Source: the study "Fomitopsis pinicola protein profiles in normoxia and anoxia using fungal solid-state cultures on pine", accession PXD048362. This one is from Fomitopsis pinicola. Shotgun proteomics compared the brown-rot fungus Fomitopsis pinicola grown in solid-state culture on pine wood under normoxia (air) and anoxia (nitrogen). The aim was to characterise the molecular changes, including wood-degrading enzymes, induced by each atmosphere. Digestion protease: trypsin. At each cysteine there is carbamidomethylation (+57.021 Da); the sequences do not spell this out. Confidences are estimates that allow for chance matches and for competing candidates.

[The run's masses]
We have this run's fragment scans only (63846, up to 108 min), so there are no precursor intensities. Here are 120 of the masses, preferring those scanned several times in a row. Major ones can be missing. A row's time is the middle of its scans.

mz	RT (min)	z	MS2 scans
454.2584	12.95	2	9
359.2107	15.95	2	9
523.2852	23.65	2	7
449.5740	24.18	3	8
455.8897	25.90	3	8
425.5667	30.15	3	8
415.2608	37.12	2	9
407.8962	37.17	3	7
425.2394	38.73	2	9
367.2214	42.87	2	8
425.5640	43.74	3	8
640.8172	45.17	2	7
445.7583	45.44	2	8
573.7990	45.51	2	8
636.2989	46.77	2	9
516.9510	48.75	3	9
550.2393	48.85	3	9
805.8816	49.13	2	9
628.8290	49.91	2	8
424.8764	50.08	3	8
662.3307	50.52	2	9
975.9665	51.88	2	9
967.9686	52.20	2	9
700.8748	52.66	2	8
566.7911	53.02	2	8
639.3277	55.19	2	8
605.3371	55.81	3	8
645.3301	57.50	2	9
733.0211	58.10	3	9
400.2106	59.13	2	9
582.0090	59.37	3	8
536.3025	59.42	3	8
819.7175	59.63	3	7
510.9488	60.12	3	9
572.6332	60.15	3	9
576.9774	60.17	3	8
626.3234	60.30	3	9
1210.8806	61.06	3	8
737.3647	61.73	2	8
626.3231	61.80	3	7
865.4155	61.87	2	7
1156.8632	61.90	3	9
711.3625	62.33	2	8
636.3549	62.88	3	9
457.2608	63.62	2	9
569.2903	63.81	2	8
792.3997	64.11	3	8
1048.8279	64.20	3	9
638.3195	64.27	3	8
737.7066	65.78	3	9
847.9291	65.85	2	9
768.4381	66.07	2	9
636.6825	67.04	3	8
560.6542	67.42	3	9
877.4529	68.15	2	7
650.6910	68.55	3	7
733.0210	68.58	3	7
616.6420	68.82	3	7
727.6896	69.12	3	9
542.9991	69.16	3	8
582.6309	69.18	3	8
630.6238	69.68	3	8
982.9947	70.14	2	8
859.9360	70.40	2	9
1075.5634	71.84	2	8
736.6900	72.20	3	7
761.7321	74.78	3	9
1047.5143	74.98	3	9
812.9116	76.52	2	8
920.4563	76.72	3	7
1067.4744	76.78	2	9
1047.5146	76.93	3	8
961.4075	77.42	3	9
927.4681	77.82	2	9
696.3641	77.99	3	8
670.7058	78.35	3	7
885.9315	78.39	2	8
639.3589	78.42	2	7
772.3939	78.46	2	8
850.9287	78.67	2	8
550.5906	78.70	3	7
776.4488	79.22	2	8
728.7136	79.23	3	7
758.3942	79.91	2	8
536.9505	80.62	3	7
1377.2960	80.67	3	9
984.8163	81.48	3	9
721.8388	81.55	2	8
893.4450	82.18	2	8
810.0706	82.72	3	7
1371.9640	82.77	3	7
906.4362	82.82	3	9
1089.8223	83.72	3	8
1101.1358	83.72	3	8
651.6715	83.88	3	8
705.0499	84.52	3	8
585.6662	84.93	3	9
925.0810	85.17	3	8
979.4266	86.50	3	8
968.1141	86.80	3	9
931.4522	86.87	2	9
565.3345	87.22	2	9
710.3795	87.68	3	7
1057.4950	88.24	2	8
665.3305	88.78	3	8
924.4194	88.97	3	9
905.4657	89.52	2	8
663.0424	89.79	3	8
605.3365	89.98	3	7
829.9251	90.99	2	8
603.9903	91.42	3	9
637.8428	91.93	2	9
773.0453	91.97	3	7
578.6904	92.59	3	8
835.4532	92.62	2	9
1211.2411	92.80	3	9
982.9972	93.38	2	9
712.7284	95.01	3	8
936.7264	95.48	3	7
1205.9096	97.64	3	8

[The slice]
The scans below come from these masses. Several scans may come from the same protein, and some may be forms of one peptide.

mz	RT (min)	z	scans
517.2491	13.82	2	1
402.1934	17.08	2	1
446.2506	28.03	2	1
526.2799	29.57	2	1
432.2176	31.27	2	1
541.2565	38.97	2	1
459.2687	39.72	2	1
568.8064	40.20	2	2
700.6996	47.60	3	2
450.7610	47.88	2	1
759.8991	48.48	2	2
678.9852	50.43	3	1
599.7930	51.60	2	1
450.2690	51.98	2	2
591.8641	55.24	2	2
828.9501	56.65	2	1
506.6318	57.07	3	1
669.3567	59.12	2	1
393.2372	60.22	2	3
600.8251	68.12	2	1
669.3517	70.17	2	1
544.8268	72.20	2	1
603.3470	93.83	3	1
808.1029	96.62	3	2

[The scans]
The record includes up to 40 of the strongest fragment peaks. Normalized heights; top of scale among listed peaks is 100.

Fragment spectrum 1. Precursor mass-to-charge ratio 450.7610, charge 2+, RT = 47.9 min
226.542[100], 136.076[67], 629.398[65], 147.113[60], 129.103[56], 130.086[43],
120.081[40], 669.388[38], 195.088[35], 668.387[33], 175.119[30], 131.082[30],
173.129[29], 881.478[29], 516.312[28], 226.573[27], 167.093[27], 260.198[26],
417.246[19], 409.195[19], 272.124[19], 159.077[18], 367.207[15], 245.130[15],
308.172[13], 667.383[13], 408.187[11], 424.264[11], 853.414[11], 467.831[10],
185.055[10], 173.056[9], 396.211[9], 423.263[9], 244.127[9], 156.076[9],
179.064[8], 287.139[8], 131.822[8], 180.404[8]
First choice: DGVLVIER
ID confidence: very strong
Source protein: Uncharacterized protein (FOMPIDRAFT_1116789, S8FY17, Fomitopsis schrenkii)
Explained peaks: 175.119 -> y1 | 417.246 -> y3 | 516.312 -> y4 | 629.398 -> y5 | 173.056 -> b2 | 272.124 -> b3 | 244.127 -> a3

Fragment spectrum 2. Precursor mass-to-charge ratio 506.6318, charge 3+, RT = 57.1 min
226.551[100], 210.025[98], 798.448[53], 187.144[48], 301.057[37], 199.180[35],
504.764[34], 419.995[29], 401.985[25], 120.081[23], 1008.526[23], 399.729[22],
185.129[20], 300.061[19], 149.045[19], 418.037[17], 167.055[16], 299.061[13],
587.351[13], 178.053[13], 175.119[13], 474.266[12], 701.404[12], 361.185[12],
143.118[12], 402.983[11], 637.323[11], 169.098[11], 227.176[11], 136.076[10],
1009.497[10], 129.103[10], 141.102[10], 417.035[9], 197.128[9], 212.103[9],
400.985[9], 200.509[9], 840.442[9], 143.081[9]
First choice: LILAVPASLSHGPSR
ID confidence: strong
Source protein: Cleavage and polyadenylation specificity factor subunit 2 (DAEQUDRAFT_722696, A0A165SVA2, Daedalea quercina)
Explained peaks: 175.119 -> y1 | 840.442 -> y8 | 1008.526 -> y10 | 504.764 -> y10 2+ | 227.176 -> b2 | 199.180 -> a2
Looks chimeric with: TIPNLLADR, charge 2, m/z 506.79; its peaks: 361.185 -> y3 | 474.266 -> y4 | 587.351 -> y5 | 798.448 -> y7

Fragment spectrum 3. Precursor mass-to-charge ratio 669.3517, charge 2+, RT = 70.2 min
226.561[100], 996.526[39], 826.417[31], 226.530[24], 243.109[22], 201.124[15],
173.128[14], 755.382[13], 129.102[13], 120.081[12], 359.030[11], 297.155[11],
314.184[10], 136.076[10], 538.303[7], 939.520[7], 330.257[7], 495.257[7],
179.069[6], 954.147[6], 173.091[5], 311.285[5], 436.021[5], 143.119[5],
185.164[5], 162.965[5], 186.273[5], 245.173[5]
First choice: AGNVGIATAFFNR
ID confidence: strong
Source protein: RNA helicase (FOMPIDRAFT_1023527, S8ECM0, Fomitopsis schrenkii)
Explained peaks: 755.382 -> y6 | 826.417 -> y7 | 996.526 -> y9 | 243.109 -> b3 | 495.257 -> b6-NH3 | 120.081 -> imm F

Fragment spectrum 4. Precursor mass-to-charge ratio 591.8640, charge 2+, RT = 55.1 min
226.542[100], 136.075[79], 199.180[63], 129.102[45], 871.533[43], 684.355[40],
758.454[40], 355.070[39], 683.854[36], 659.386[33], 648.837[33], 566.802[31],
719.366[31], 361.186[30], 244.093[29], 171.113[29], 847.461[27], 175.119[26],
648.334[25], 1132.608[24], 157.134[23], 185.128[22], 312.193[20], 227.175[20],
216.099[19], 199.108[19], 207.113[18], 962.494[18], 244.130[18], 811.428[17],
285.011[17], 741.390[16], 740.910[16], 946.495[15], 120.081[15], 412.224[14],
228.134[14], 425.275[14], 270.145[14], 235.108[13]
First choice: TPILVATAVAAR
ID confidence: strong
Source protein: RNA helicase (FOMPIDRAFT_1023527, S8ECM0, Fomitopsis schrenkii)
Explained peaks: 175.119 -> y1 | 659.386 -> y7 | 758.454 -> y8 | 871.533 -> y9 | 199.108 -> b2 | 312.193 -> b3 | 425.275 -> b4 | 171.113 -> a2

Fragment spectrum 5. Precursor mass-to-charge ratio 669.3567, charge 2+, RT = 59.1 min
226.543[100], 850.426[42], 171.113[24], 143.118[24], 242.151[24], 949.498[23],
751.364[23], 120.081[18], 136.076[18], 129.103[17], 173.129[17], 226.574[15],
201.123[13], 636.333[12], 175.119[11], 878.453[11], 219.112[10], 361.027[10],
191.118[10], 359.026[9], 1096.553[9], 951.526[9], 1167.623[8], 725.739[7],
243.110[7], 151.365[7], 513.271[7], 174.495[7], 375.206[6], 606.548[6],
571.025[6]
First choice: GIAFVVDSSTVSR
ID confidence: very strong
Source protein: Signal recognition particle receptor subunit beta (FOMPIDRAFT_1136422, S8DKM3, Fomitopsis schrenkii)
Explained peaks: 175.119 -> y1 | 636.333 -> y6 | 751.364 -> y7 | 850.426 -> y8 | 949.498 -> y9 | 1096.553 -> y10 | 1167.623 -> y11 | 171.113 -> b2 | 242.151 -> b3 | 143.118 -> a2 | 173.129 -> int(TV-CO) | 191.118 -> int(AF-CO) | 201.123 -> int(TV) | 219.112 -> int(AF) | 120.081 -> imm F

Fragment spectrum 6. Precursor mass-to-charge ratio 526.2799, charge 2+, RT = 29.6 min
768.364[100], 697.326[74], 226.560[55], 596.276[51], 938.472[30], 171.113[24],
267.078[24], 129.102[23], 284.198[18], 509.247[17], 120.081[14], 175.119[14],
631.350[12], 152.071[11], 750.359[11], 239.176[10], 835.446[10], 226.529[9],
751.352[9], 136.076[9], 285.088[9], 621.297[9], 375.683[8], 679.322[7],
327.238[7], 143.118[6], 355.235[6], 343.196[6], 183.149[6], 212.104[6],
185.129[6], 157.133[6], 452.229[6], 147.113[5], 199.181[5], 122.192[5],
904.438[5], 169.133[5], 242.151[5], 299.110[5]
First choice: LGIATSGGGYR
ID confidence: very strong
Source protein: Lysophospholipase (FOMPIDRAFT_1017327, S8FBN5, Fomitopsis schrenkii)
Explained peaks: 175.119 -> y1 | 452.229 -> y4 | 509.247 -> y5 | 596.276 -> y6 | 697.326 -> y7 | 768.364 -> y8 | 938.472 -> y10 | 171.113 -> b2 | 284.198 -> b3 | 355.235 -> b4 | 679.322 -> y7-H2O | 750.359 -> y8-H2O | 375.683 -> y8-H2O 2+ | 143.118 -> a2 | 327.238 -> a4 | 157.133 -> int(IA-CO) | 185.129 -> int(IA) | 242.151 -> int(GIA) | 343.196 -> int(GIAT) | 136.076 -> imm Y

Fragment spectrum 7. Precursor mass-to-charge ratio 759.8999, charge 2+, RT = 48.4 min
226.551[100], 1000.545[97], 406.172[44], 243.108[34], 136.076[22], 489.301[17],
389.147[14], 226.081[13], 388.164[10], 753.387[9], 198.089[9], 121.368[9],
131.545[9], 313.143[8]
First choice: QNYIPNSNVLQTK
ID confidence: strong
Source protein: Uncharacterized protein (FOMPIDRAFT_98264, S8DK41, Fomitopsis schrenkii)
Explained peaks: 489.301 -> y4 | 1000.545 -> y9 | 243.108 -> b2 | 406.172 -> b3 | 226.081 -> b2-NH3 | 388.164 -> b3-H2O | 389.147 -> b3-NH3 | 136.076 -> imm Y

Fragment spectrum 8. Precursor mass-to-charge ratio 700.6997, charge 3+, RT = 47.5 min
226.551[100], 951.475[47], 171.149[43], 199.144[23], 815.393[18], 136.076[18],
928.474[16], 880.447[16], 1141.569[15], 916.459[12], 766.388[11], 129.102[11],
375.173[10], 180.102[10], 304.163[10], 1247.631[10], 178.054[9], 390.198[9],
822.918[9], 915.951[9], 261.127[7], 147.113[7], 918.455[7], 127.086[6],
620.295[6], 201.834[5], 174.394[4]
First choice: VVAADISEERPTVTLEGGEK
ID confidence: strong
Source protein: FAD/NAD-binding domain-containing protein (FOMPIDRAFT_160749, S8EHJ1, Fomitopsis schrenkii)
Explained peaks: 147.113 -> y1 | 390.198 -> y4 | 766.388 -> y14 2+ | 822.918 -> y15 2+ | 880.447 -> y16 2+ | 915.951 -> y17 2+ | 951.475 -> y18 2+ | 199.144 -> b2 | 129.102 -> y1-H2O | 916.459 -> y9-NH3 | 171.149 -> a2

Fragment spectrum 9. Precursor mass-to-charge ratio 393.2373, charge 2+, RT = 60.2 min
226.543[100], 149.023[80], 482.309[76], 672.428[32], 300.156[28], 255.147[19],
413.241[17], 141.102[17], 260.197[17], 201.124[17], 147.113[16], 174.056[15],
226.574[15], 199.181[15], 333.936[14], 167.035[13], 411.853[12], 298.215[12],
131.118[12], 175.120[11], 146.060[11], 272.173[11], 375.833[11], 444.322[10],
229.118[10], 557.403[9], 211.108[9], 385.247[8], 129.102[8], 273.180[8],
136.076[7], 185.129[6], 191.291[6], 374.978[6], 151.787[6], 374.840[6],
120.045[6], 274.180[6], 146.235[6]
First choice: not identified

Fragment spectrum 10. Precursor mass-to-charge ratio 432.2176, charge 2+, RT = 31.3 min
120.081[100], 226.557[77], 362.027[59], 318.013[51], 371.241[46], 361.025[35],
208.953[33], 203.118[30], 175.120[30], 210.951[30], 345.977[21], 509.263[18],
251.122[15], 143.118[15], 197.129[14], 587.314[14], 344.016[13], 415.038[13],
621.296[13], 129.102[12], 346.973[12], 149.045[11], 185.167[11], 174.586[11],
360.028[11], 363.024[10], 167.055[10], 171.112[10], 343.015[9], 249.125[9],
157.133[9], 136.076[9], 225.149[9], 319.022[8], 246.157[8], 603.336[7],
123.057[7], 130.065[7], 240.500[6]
First choice: none found

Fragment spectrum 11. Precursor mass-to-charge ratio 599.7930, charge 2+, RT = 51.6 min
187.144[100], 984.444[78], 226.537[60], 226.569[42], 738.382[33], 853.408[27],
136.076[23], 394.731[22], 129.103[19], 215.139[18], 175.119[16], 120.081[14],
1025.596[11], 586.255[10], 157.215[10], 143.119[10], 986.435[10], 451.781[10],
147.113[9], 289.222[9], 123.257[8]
First choice: TIMDSYEIAR
ID confidence: strong
Source protein: GST N-terminal domain-containing protein (FOMPIDRAFT_1142855, S8EEE3, Fomitopsis schrenkii)
Explained peaks: 175.119 -> y1 | 738.382 -> y6 | 853.408 -> y7 | 984.444 -> y8 | 215.139 -> b2 | 187.144 -> a2 | 136.076 -> imm Y

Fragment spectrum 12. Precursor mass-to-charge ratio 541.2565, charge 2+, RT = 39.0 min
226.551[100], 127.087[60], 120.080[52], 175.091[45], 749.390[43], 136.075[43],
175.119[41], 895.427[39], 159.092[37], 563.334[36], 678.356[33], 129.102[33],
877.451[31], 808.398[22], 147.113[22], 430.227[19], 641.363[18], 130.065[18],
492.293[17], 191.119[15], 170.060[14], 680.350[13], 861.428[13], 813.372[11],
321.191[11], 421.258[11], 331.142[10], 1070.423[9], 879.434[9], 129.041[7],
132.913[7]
First choice: WSGANYIDR
ID confidence: very strong
Source protein: Isocitrate lyase (FOMPIDRAFT_1022413, S8EJF0, Fomitopsis schrenkii)
Explained peaks: 175.119 -> y1 | 808.398 -> y7 | 895.427 -> y8 | 331.142 -> b3 | 136.075 -> imm Y | 159.092 -> imm W
Looks chimeric with: AMQADAAVFR, charge 2, m/z 540.27; its peaks: 421.258 -> y3 | 492.293 -> y4 | 563.334 -> y5 | 678.356 -> y6 | 877.451 -> y8

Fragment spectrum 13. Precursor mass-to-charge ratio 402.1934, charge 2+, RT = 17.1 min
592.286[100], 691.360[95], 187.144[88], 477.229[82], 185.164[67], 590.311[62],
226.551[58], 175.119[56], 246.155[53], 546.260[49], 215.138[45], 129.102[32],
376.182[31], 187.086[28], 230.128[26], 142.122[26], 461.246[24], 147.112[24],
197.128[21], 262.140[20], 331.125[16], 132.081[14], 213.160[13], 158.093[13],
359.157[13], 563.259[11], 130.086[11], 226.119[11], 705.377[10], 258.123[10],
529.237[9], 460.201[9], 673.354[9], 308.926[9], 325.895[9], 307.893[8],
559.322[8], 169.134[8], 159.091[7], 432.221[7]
First choice: AWNADAR
ID confidence: strong
Source protein: Uncharacterized protein (FOMPIDRAFT_98264, S8DK41, Fomitopsis schrenkii)
Explained peaks: 175.119 -> y1 | 246.155 -> y2 | 432.221 -> y4 | 546.260 -> y5 | 258.123 -> b2 | 158.093 -> y1-NH3 | 529.237 -> y5-NH3 | 230.128 -> a2 | 159.091 -> imm W

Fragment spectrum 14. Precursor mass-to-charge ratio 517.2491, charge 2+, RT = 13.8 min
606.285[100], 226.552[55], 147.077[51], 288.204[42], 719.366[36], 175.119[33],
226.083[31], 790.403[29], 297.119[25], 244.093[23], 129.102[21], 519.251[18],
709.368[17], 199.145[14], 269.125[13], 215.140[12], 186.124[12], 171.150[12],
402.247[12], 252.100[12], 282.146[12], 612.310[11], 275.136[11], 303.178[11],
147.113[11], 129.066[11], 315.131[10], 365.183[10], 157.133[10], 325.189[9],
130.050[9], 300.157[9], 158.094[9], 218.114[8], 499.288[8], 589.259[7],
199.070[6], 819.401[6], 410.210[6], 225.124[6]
First choice: ENALSTNER
ID confidence: very strong
Source protein: Eukaryotic translation initiation factor 3 subunit E (INT6, S8FJG6, Fomitopsis schrenkii)
Explained peaks: 175.119 -> y1 | 519.251 -> y4 | 606.285 -> y5 | 719.366 -> y6 | 790.403 -> y7 | 244.093 -> b2 | 315.131 -> b3 | 158.094 -> y1-NH3 | 589.259 -> y5-NH3 | 226.083 -> b2-H2O | 297.119 -> b3-H2O

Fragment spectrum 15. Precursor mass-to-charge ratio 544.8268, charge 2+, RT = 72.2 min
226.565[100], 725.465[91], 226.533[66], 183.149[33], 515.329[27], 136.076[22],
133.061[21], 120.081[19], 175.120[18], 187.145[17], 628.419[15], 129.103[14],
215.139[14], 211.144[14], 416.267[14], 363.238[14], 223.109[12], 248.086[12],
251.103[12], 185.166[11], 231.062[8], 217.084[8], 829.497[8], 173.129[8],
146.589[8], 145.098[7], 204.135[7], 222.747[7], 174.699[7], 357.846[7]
First choice: YSIPIVALGR
ID confidence: very strong
Source protein: RNA helicase (FOMPIDRAFT_1023527, S8ECM0, Fomitopsis schrenkii)
Explained peaks: 175.120 -> y1 | 416.267 -> y4 | 515.329 -> y5 | 628.419 -> y6 | 725.465 -> y7 | 363.238 -> y7 2+ | 251.103 -> b2 | 223.109 -> a2 | 136.076 -> imm Y

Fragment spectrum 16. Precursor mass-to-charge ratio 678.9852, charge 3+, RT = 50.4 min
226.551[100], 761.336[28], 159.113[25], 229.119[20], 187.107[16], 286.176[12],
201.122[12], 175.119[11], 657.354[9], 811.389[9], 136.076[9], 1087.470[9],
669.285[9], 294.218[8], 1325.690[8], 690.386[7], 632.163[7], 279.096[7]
First choice: unassigned

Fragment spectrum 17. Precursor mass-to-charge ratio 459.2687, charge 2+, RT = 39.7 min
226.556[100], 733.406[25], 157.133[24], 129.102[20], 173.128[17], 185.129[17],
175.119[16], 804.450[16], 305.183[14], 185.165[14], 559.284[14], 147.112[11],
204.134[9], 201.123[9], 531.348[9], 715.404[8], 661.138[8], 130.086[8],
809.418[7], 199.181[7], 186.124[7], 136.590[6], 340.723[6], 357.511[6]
First choice: LASDILTGK
ID confidence: very strong
Source protein: Eukaryotic translation initiation factor 3 subunit E (INT6, S8FJG6, Fomitopsis schrenkii)
Explained peaks: 147.112 -> y1 | 204.134 -> y2 | 305.183 -> y3 | 531.348 -> y5 | 733.406 -> y7 | 804.450 -> y8 | 185.129 -> b2 | 129.102 -> y1-H2O | 130.086 -> y1-NH3 | 186.124 -> y2-H2O | 201.123 -> y4-NH3 2+ | 715.404 -> y7-H2O | 157.133 -> a2

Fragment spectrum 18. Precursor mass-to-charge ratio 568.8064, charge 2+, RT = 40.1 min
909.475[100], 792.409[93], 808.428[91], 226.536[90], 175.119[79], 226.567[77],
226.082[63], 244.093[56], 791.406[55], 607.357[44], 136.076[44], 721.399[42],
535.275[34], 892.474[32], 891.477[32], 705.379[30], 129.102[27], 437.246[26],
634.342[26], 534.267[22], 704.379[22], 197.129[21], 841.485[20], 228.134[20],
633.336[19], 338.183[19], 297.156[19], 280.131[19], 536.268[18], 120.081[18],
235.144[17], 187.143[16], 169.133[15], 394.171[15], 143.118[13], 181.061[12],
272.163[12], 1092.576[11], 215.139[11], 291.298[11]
First choice: GGLTSNGLVYR
ID confidence: very strong
Source protein: Uncharacterized protein (FOMPIDRAFT_98264, S8DK41, Fomitopsis schrenkii)
Explained peaks: 175.119 -> y1 | 338.183 -> y2 | 437.246 -> y3 | 607.357 -> y5 | 721.399 -> y6 | 808.428 -> y7 | 909.475 -> y8 | 228.134 -> b3 | 704.379 -> y6-NH3 | 791.406 -> y7-NH3 | 891.477 -> y8-H2O | 187.143 -> int(LT-CO) | 197.129 -> int(LT-H2O) | 215.139 -> int(LT) | 272.163 -> int(GLT) | 136.076 -> imm Y | 892.474 -> y8-H2O isotope

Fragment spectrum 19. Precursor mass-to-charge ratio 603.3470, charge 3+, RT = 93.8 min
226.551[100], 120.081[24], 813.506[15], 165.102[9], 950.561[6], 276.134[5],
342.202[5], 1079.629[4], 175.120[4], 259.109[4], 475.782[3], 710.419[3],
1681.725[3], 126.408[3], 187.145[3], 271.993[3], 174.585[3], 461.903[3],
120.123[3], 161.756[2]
First choice: FQLDLLQHPMLLIAR
ID confidence: strong
Source protein: Isocitrate lyase (FOMPIDRAFT_1022413, S8EJF0, Fomitopsis schrenkii)
Explained peaks: 175.120 -> y1 | 813.506 -> y7 | 950.561 -> y8 | 475.782 -> y8 2+ | 710.419 -> y12 2+ | 276.134 -> b2 | 259.109 -> b2-NH3 | 342.202 -> int(LDL) | 120.081 -> imm F

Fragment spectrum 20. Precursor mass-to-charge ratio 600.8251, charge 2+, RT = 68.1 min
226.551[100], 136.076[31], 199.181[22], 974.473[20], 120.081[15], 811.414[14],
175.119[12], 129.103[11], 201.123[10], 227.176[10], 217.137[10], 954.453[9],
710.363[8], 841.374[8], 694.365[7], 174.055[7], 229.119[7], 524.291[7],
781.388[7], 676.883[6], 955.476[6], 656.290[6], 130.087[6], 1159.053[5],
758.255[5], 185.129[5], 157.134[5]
First choice: ILYTWYVSR
ID confidence: very strong
Source protein: Uncharacterized protein (FOMPIDRAFT_1116789, S8FY17, Fomitopsis schrenkii)
Explained peaks: 175.119 -> y1 | 710.363 -> y5 | 811.414 -> y6 | 974.473 -> y7 | 227.176 -> b2 | 199.181 -> a2 | 136.076 -> imm Y

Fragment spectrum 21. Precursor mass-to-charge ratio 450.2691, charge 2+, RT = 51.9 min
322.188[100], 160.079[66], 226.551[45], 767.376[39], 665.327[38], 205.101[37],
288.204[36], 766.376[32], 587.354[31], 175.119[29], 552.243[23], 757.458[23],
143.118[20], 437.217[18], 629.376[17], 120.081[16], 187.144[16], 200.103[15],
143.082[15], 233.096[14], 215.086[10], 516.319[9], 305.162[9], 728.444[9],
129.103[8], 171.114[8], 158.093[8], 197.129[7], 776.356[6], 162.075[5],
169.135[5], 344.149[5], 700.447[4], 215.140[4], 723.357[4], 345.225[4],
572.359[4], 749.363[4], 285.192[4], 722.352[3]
First choice: AAGLALDLR
ID confidence: very strong
Source protein: Uncharacterized protein (FOMPIDRAFT_98264, S8DK41, Fomitopsis schrenkii)
Explained peaks: 175.119 -> y1 | 288.204 -> y2 | 516.319 -> y4 | 587.354 -> y5 | 757.458 -> y7 | 143.082 -> b2 | 200.103 -> b3 | 158.093 -> y1-NH3

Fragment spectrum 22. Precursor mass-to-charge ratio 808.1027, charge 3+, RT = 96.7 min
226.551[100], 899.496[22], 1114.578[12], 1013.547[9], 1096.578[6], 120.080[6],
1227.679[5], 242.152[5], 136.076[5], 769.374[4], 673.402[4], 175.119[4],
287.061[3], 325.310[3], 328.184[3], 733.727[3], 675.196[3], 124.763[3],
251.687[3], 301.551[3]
First choice: LQQEAQAVLDVITNPEVAQSLR
ID confidence: strong
Source protein: Eukaryotic translation initiation factor 3 subunit E (INT6, S8FJG6, Fomitopsis schrenkii)
Explained peaks: 175.119 -> y1 | 673.402 -> y6 | 899.496 -> y8 | 1013.547 -> y9 | 1114.578 -> y10 | 1227.679 -> y11 | 242.152 -> b2 | 769.374 -> b7 | 1096.578 -> b10

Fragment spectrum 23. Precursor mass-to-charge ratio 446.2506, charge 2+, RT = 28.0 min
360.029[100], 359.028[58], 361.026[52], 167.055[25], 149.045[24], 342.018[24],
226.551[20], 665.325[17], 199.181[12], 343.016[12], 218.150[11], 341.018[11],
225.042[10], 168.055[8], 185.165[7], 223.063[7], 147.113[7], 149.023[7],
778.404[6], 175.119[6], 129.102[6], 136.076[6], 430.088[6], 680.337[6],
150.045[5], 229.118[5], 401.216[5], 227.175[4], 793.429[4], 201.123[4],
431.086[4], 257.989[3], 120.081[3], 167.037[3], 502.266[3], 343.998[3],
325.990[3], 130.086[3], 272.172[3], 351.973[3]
First choice: ILYTPER
ID confidence: moderate
Source protein: Uncharacterized protein (FOMPIDRAFT_98264, S8DK41, Fomitopsis schrenkii), if the peptide is right
Explained peaks: 175.119 -> y1 | 401.216 -> y3 | 502.266 -> y4 | 665.325 -> y5 | 778.404 -> y6 | 227.175 -> b2 | 199.181 -> a2 | 136.076 -> imm Y

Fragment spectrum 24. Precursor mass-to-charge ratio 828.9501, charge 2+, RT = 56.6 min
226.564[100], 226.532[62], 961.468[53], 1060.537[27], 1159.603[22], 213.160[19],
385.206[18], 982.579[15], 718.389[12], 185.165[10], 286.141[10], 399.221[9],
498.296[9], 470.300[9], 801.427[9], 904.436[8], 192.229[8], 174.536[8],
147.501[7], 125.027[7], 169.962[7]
First choice: IVADVVVGADGVNSVSR
ID confidence: strong
Source protein: FAD/NAD-binding domain-containing protein (FOMPIDRAFT_160749, S8EHJ1, Fomitopsis schrenkii)
Explained peaks: 718.389 -> y7 | 904.436 -> y9 | 961.468 -> y10 | 1060.537 -> y11 | 1159.603 -> y12 | 213.160 -> b2 | 399.221 -> b4 | 498.296 -> b5 | 185.165 -> a2 | 470.300 -> a5 | 286.141 -> int(VAD) | 385.206 -> int(VADV)

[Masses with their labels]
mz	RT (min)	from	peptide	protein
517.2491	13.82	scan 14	ENALSTNER	INT6
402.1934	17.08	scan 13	AWNADAR	Uncharacterized protein (S8DK41)
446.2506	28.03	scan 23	ILYTPER (uncertain)	Uncharacterized protein (S8DK41), if the peptide is right
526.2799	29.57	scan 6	LGIATSGGGYR	Lysophospholipase (S8FBN5)
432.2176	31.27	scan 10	unknown	-
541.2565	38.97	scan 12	WSGANYIDR	Isocitrate lyase (S8EJF0)
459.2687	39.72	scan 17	LASDILTGK	INT6
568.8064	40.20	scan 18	GGLTSNGLVYR	Uncharacterized protein (S8DK41)
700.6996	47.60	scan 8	VVAADISEERPTVTLEGGEK	FAD/NAD-binding domain-containing protein (S8EHJ1)
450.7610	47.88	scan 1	DGVLVIER	Uncharacterized protein (S8FY17)
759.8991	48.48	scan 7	QNYIPNSNVLQTK	Uncharacterized protein (S8DK41)
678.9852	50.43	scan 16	unknown	-
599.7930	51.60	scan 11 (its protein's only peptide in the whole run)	TIMDSYEIAR	GST N-terminal domain-containing protein (S8EEE3) (rests on one peptide)
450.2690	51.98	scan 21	AAGLALDLR	Uncharacterized protein (S8DK41)
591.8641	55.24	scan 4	TPILVATAVAAR	RNA helicase (S8ECM0)
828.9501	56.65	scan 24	IVADVVVGADGVNSVSR	FAD/NAD-binding domain-containing protein (S8EHJ1)
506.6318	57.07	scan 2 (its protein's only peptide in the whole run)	LILAVPASLSHGPSR	Cleavage and polyadenylation specificity factor subunit 2 (A0A165SVA2) (rests on one peptide)
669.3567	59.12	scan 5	GIAFVVDSSTVSR	Signal recognition particle receptor subunit beta (S8DKM3)
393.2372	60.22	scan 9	unknown	-
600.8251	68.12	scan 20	ILYTWYVSR	Uncharacterized protein (S8FY17)
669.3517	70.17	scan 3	AGNVGIATAFFNR	RNA helicase (S8ECM0)
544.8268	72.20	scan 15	YSIPIVALGR	RNA helicase (S8ECM0)
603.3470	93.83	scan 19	FQLDLLQHPMLLIAR	Isocitrate lyase (S8EJF0)
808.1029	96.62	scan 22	LQQEAQAVLDVITNPEVAQSLR	INT6

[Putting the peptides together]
- Scans 1 and 20: 2 peptides of Uncharacterized protein (FOMPIDRAFT_1116789, S8FY17, Fomitopsis schrenkii). These scans cover residues 528-535 and 1030-1038 of its 1380 residues.
- Scans 3, 4 and 15: 3 peptides of RNA helicase (FOMPIDRAFT_1023527, S8ECM0, Fomitopsis schrenkii). These scans cover residues 198-207, 479-490 and 522-534 of its 640 residues.
- Scans 7, 13, 18 and 21: 4 peptides of Uncharacterized protein (FOMPIDRAFT_98264, S8DK41, Fomitopsis schrenkii). These scans cover residues 59-71, 160-168, 518-524 and 570-580 of its 679 residues. Scan 23 may belong here too.
- Scans 8 and 24: 2 peptides of FAD/NAD-binding domain-containing protein (FOMPIDRAFT_160749, S8EHJ1, Fomitopsis schrenkii). These scans cover residues 146-182 of its 455 residues.
- Scans 12 and 19: 2 peptides of Isocitrate lyase (FOMPIDRAFT_1022413, S8EJF0, Fomitopsis schrenkii). These scans cover residues 268-282 and 547-555 of its 579 residues.
- Scans 14, 17 and 22: 3 peptides of Eukaryotic translation initiation factor 3 subunit E (INT6, S8FJG6, Fomitopsis schrenkii). These scans cover residues 76-106 and 171-179 of its 462 residues.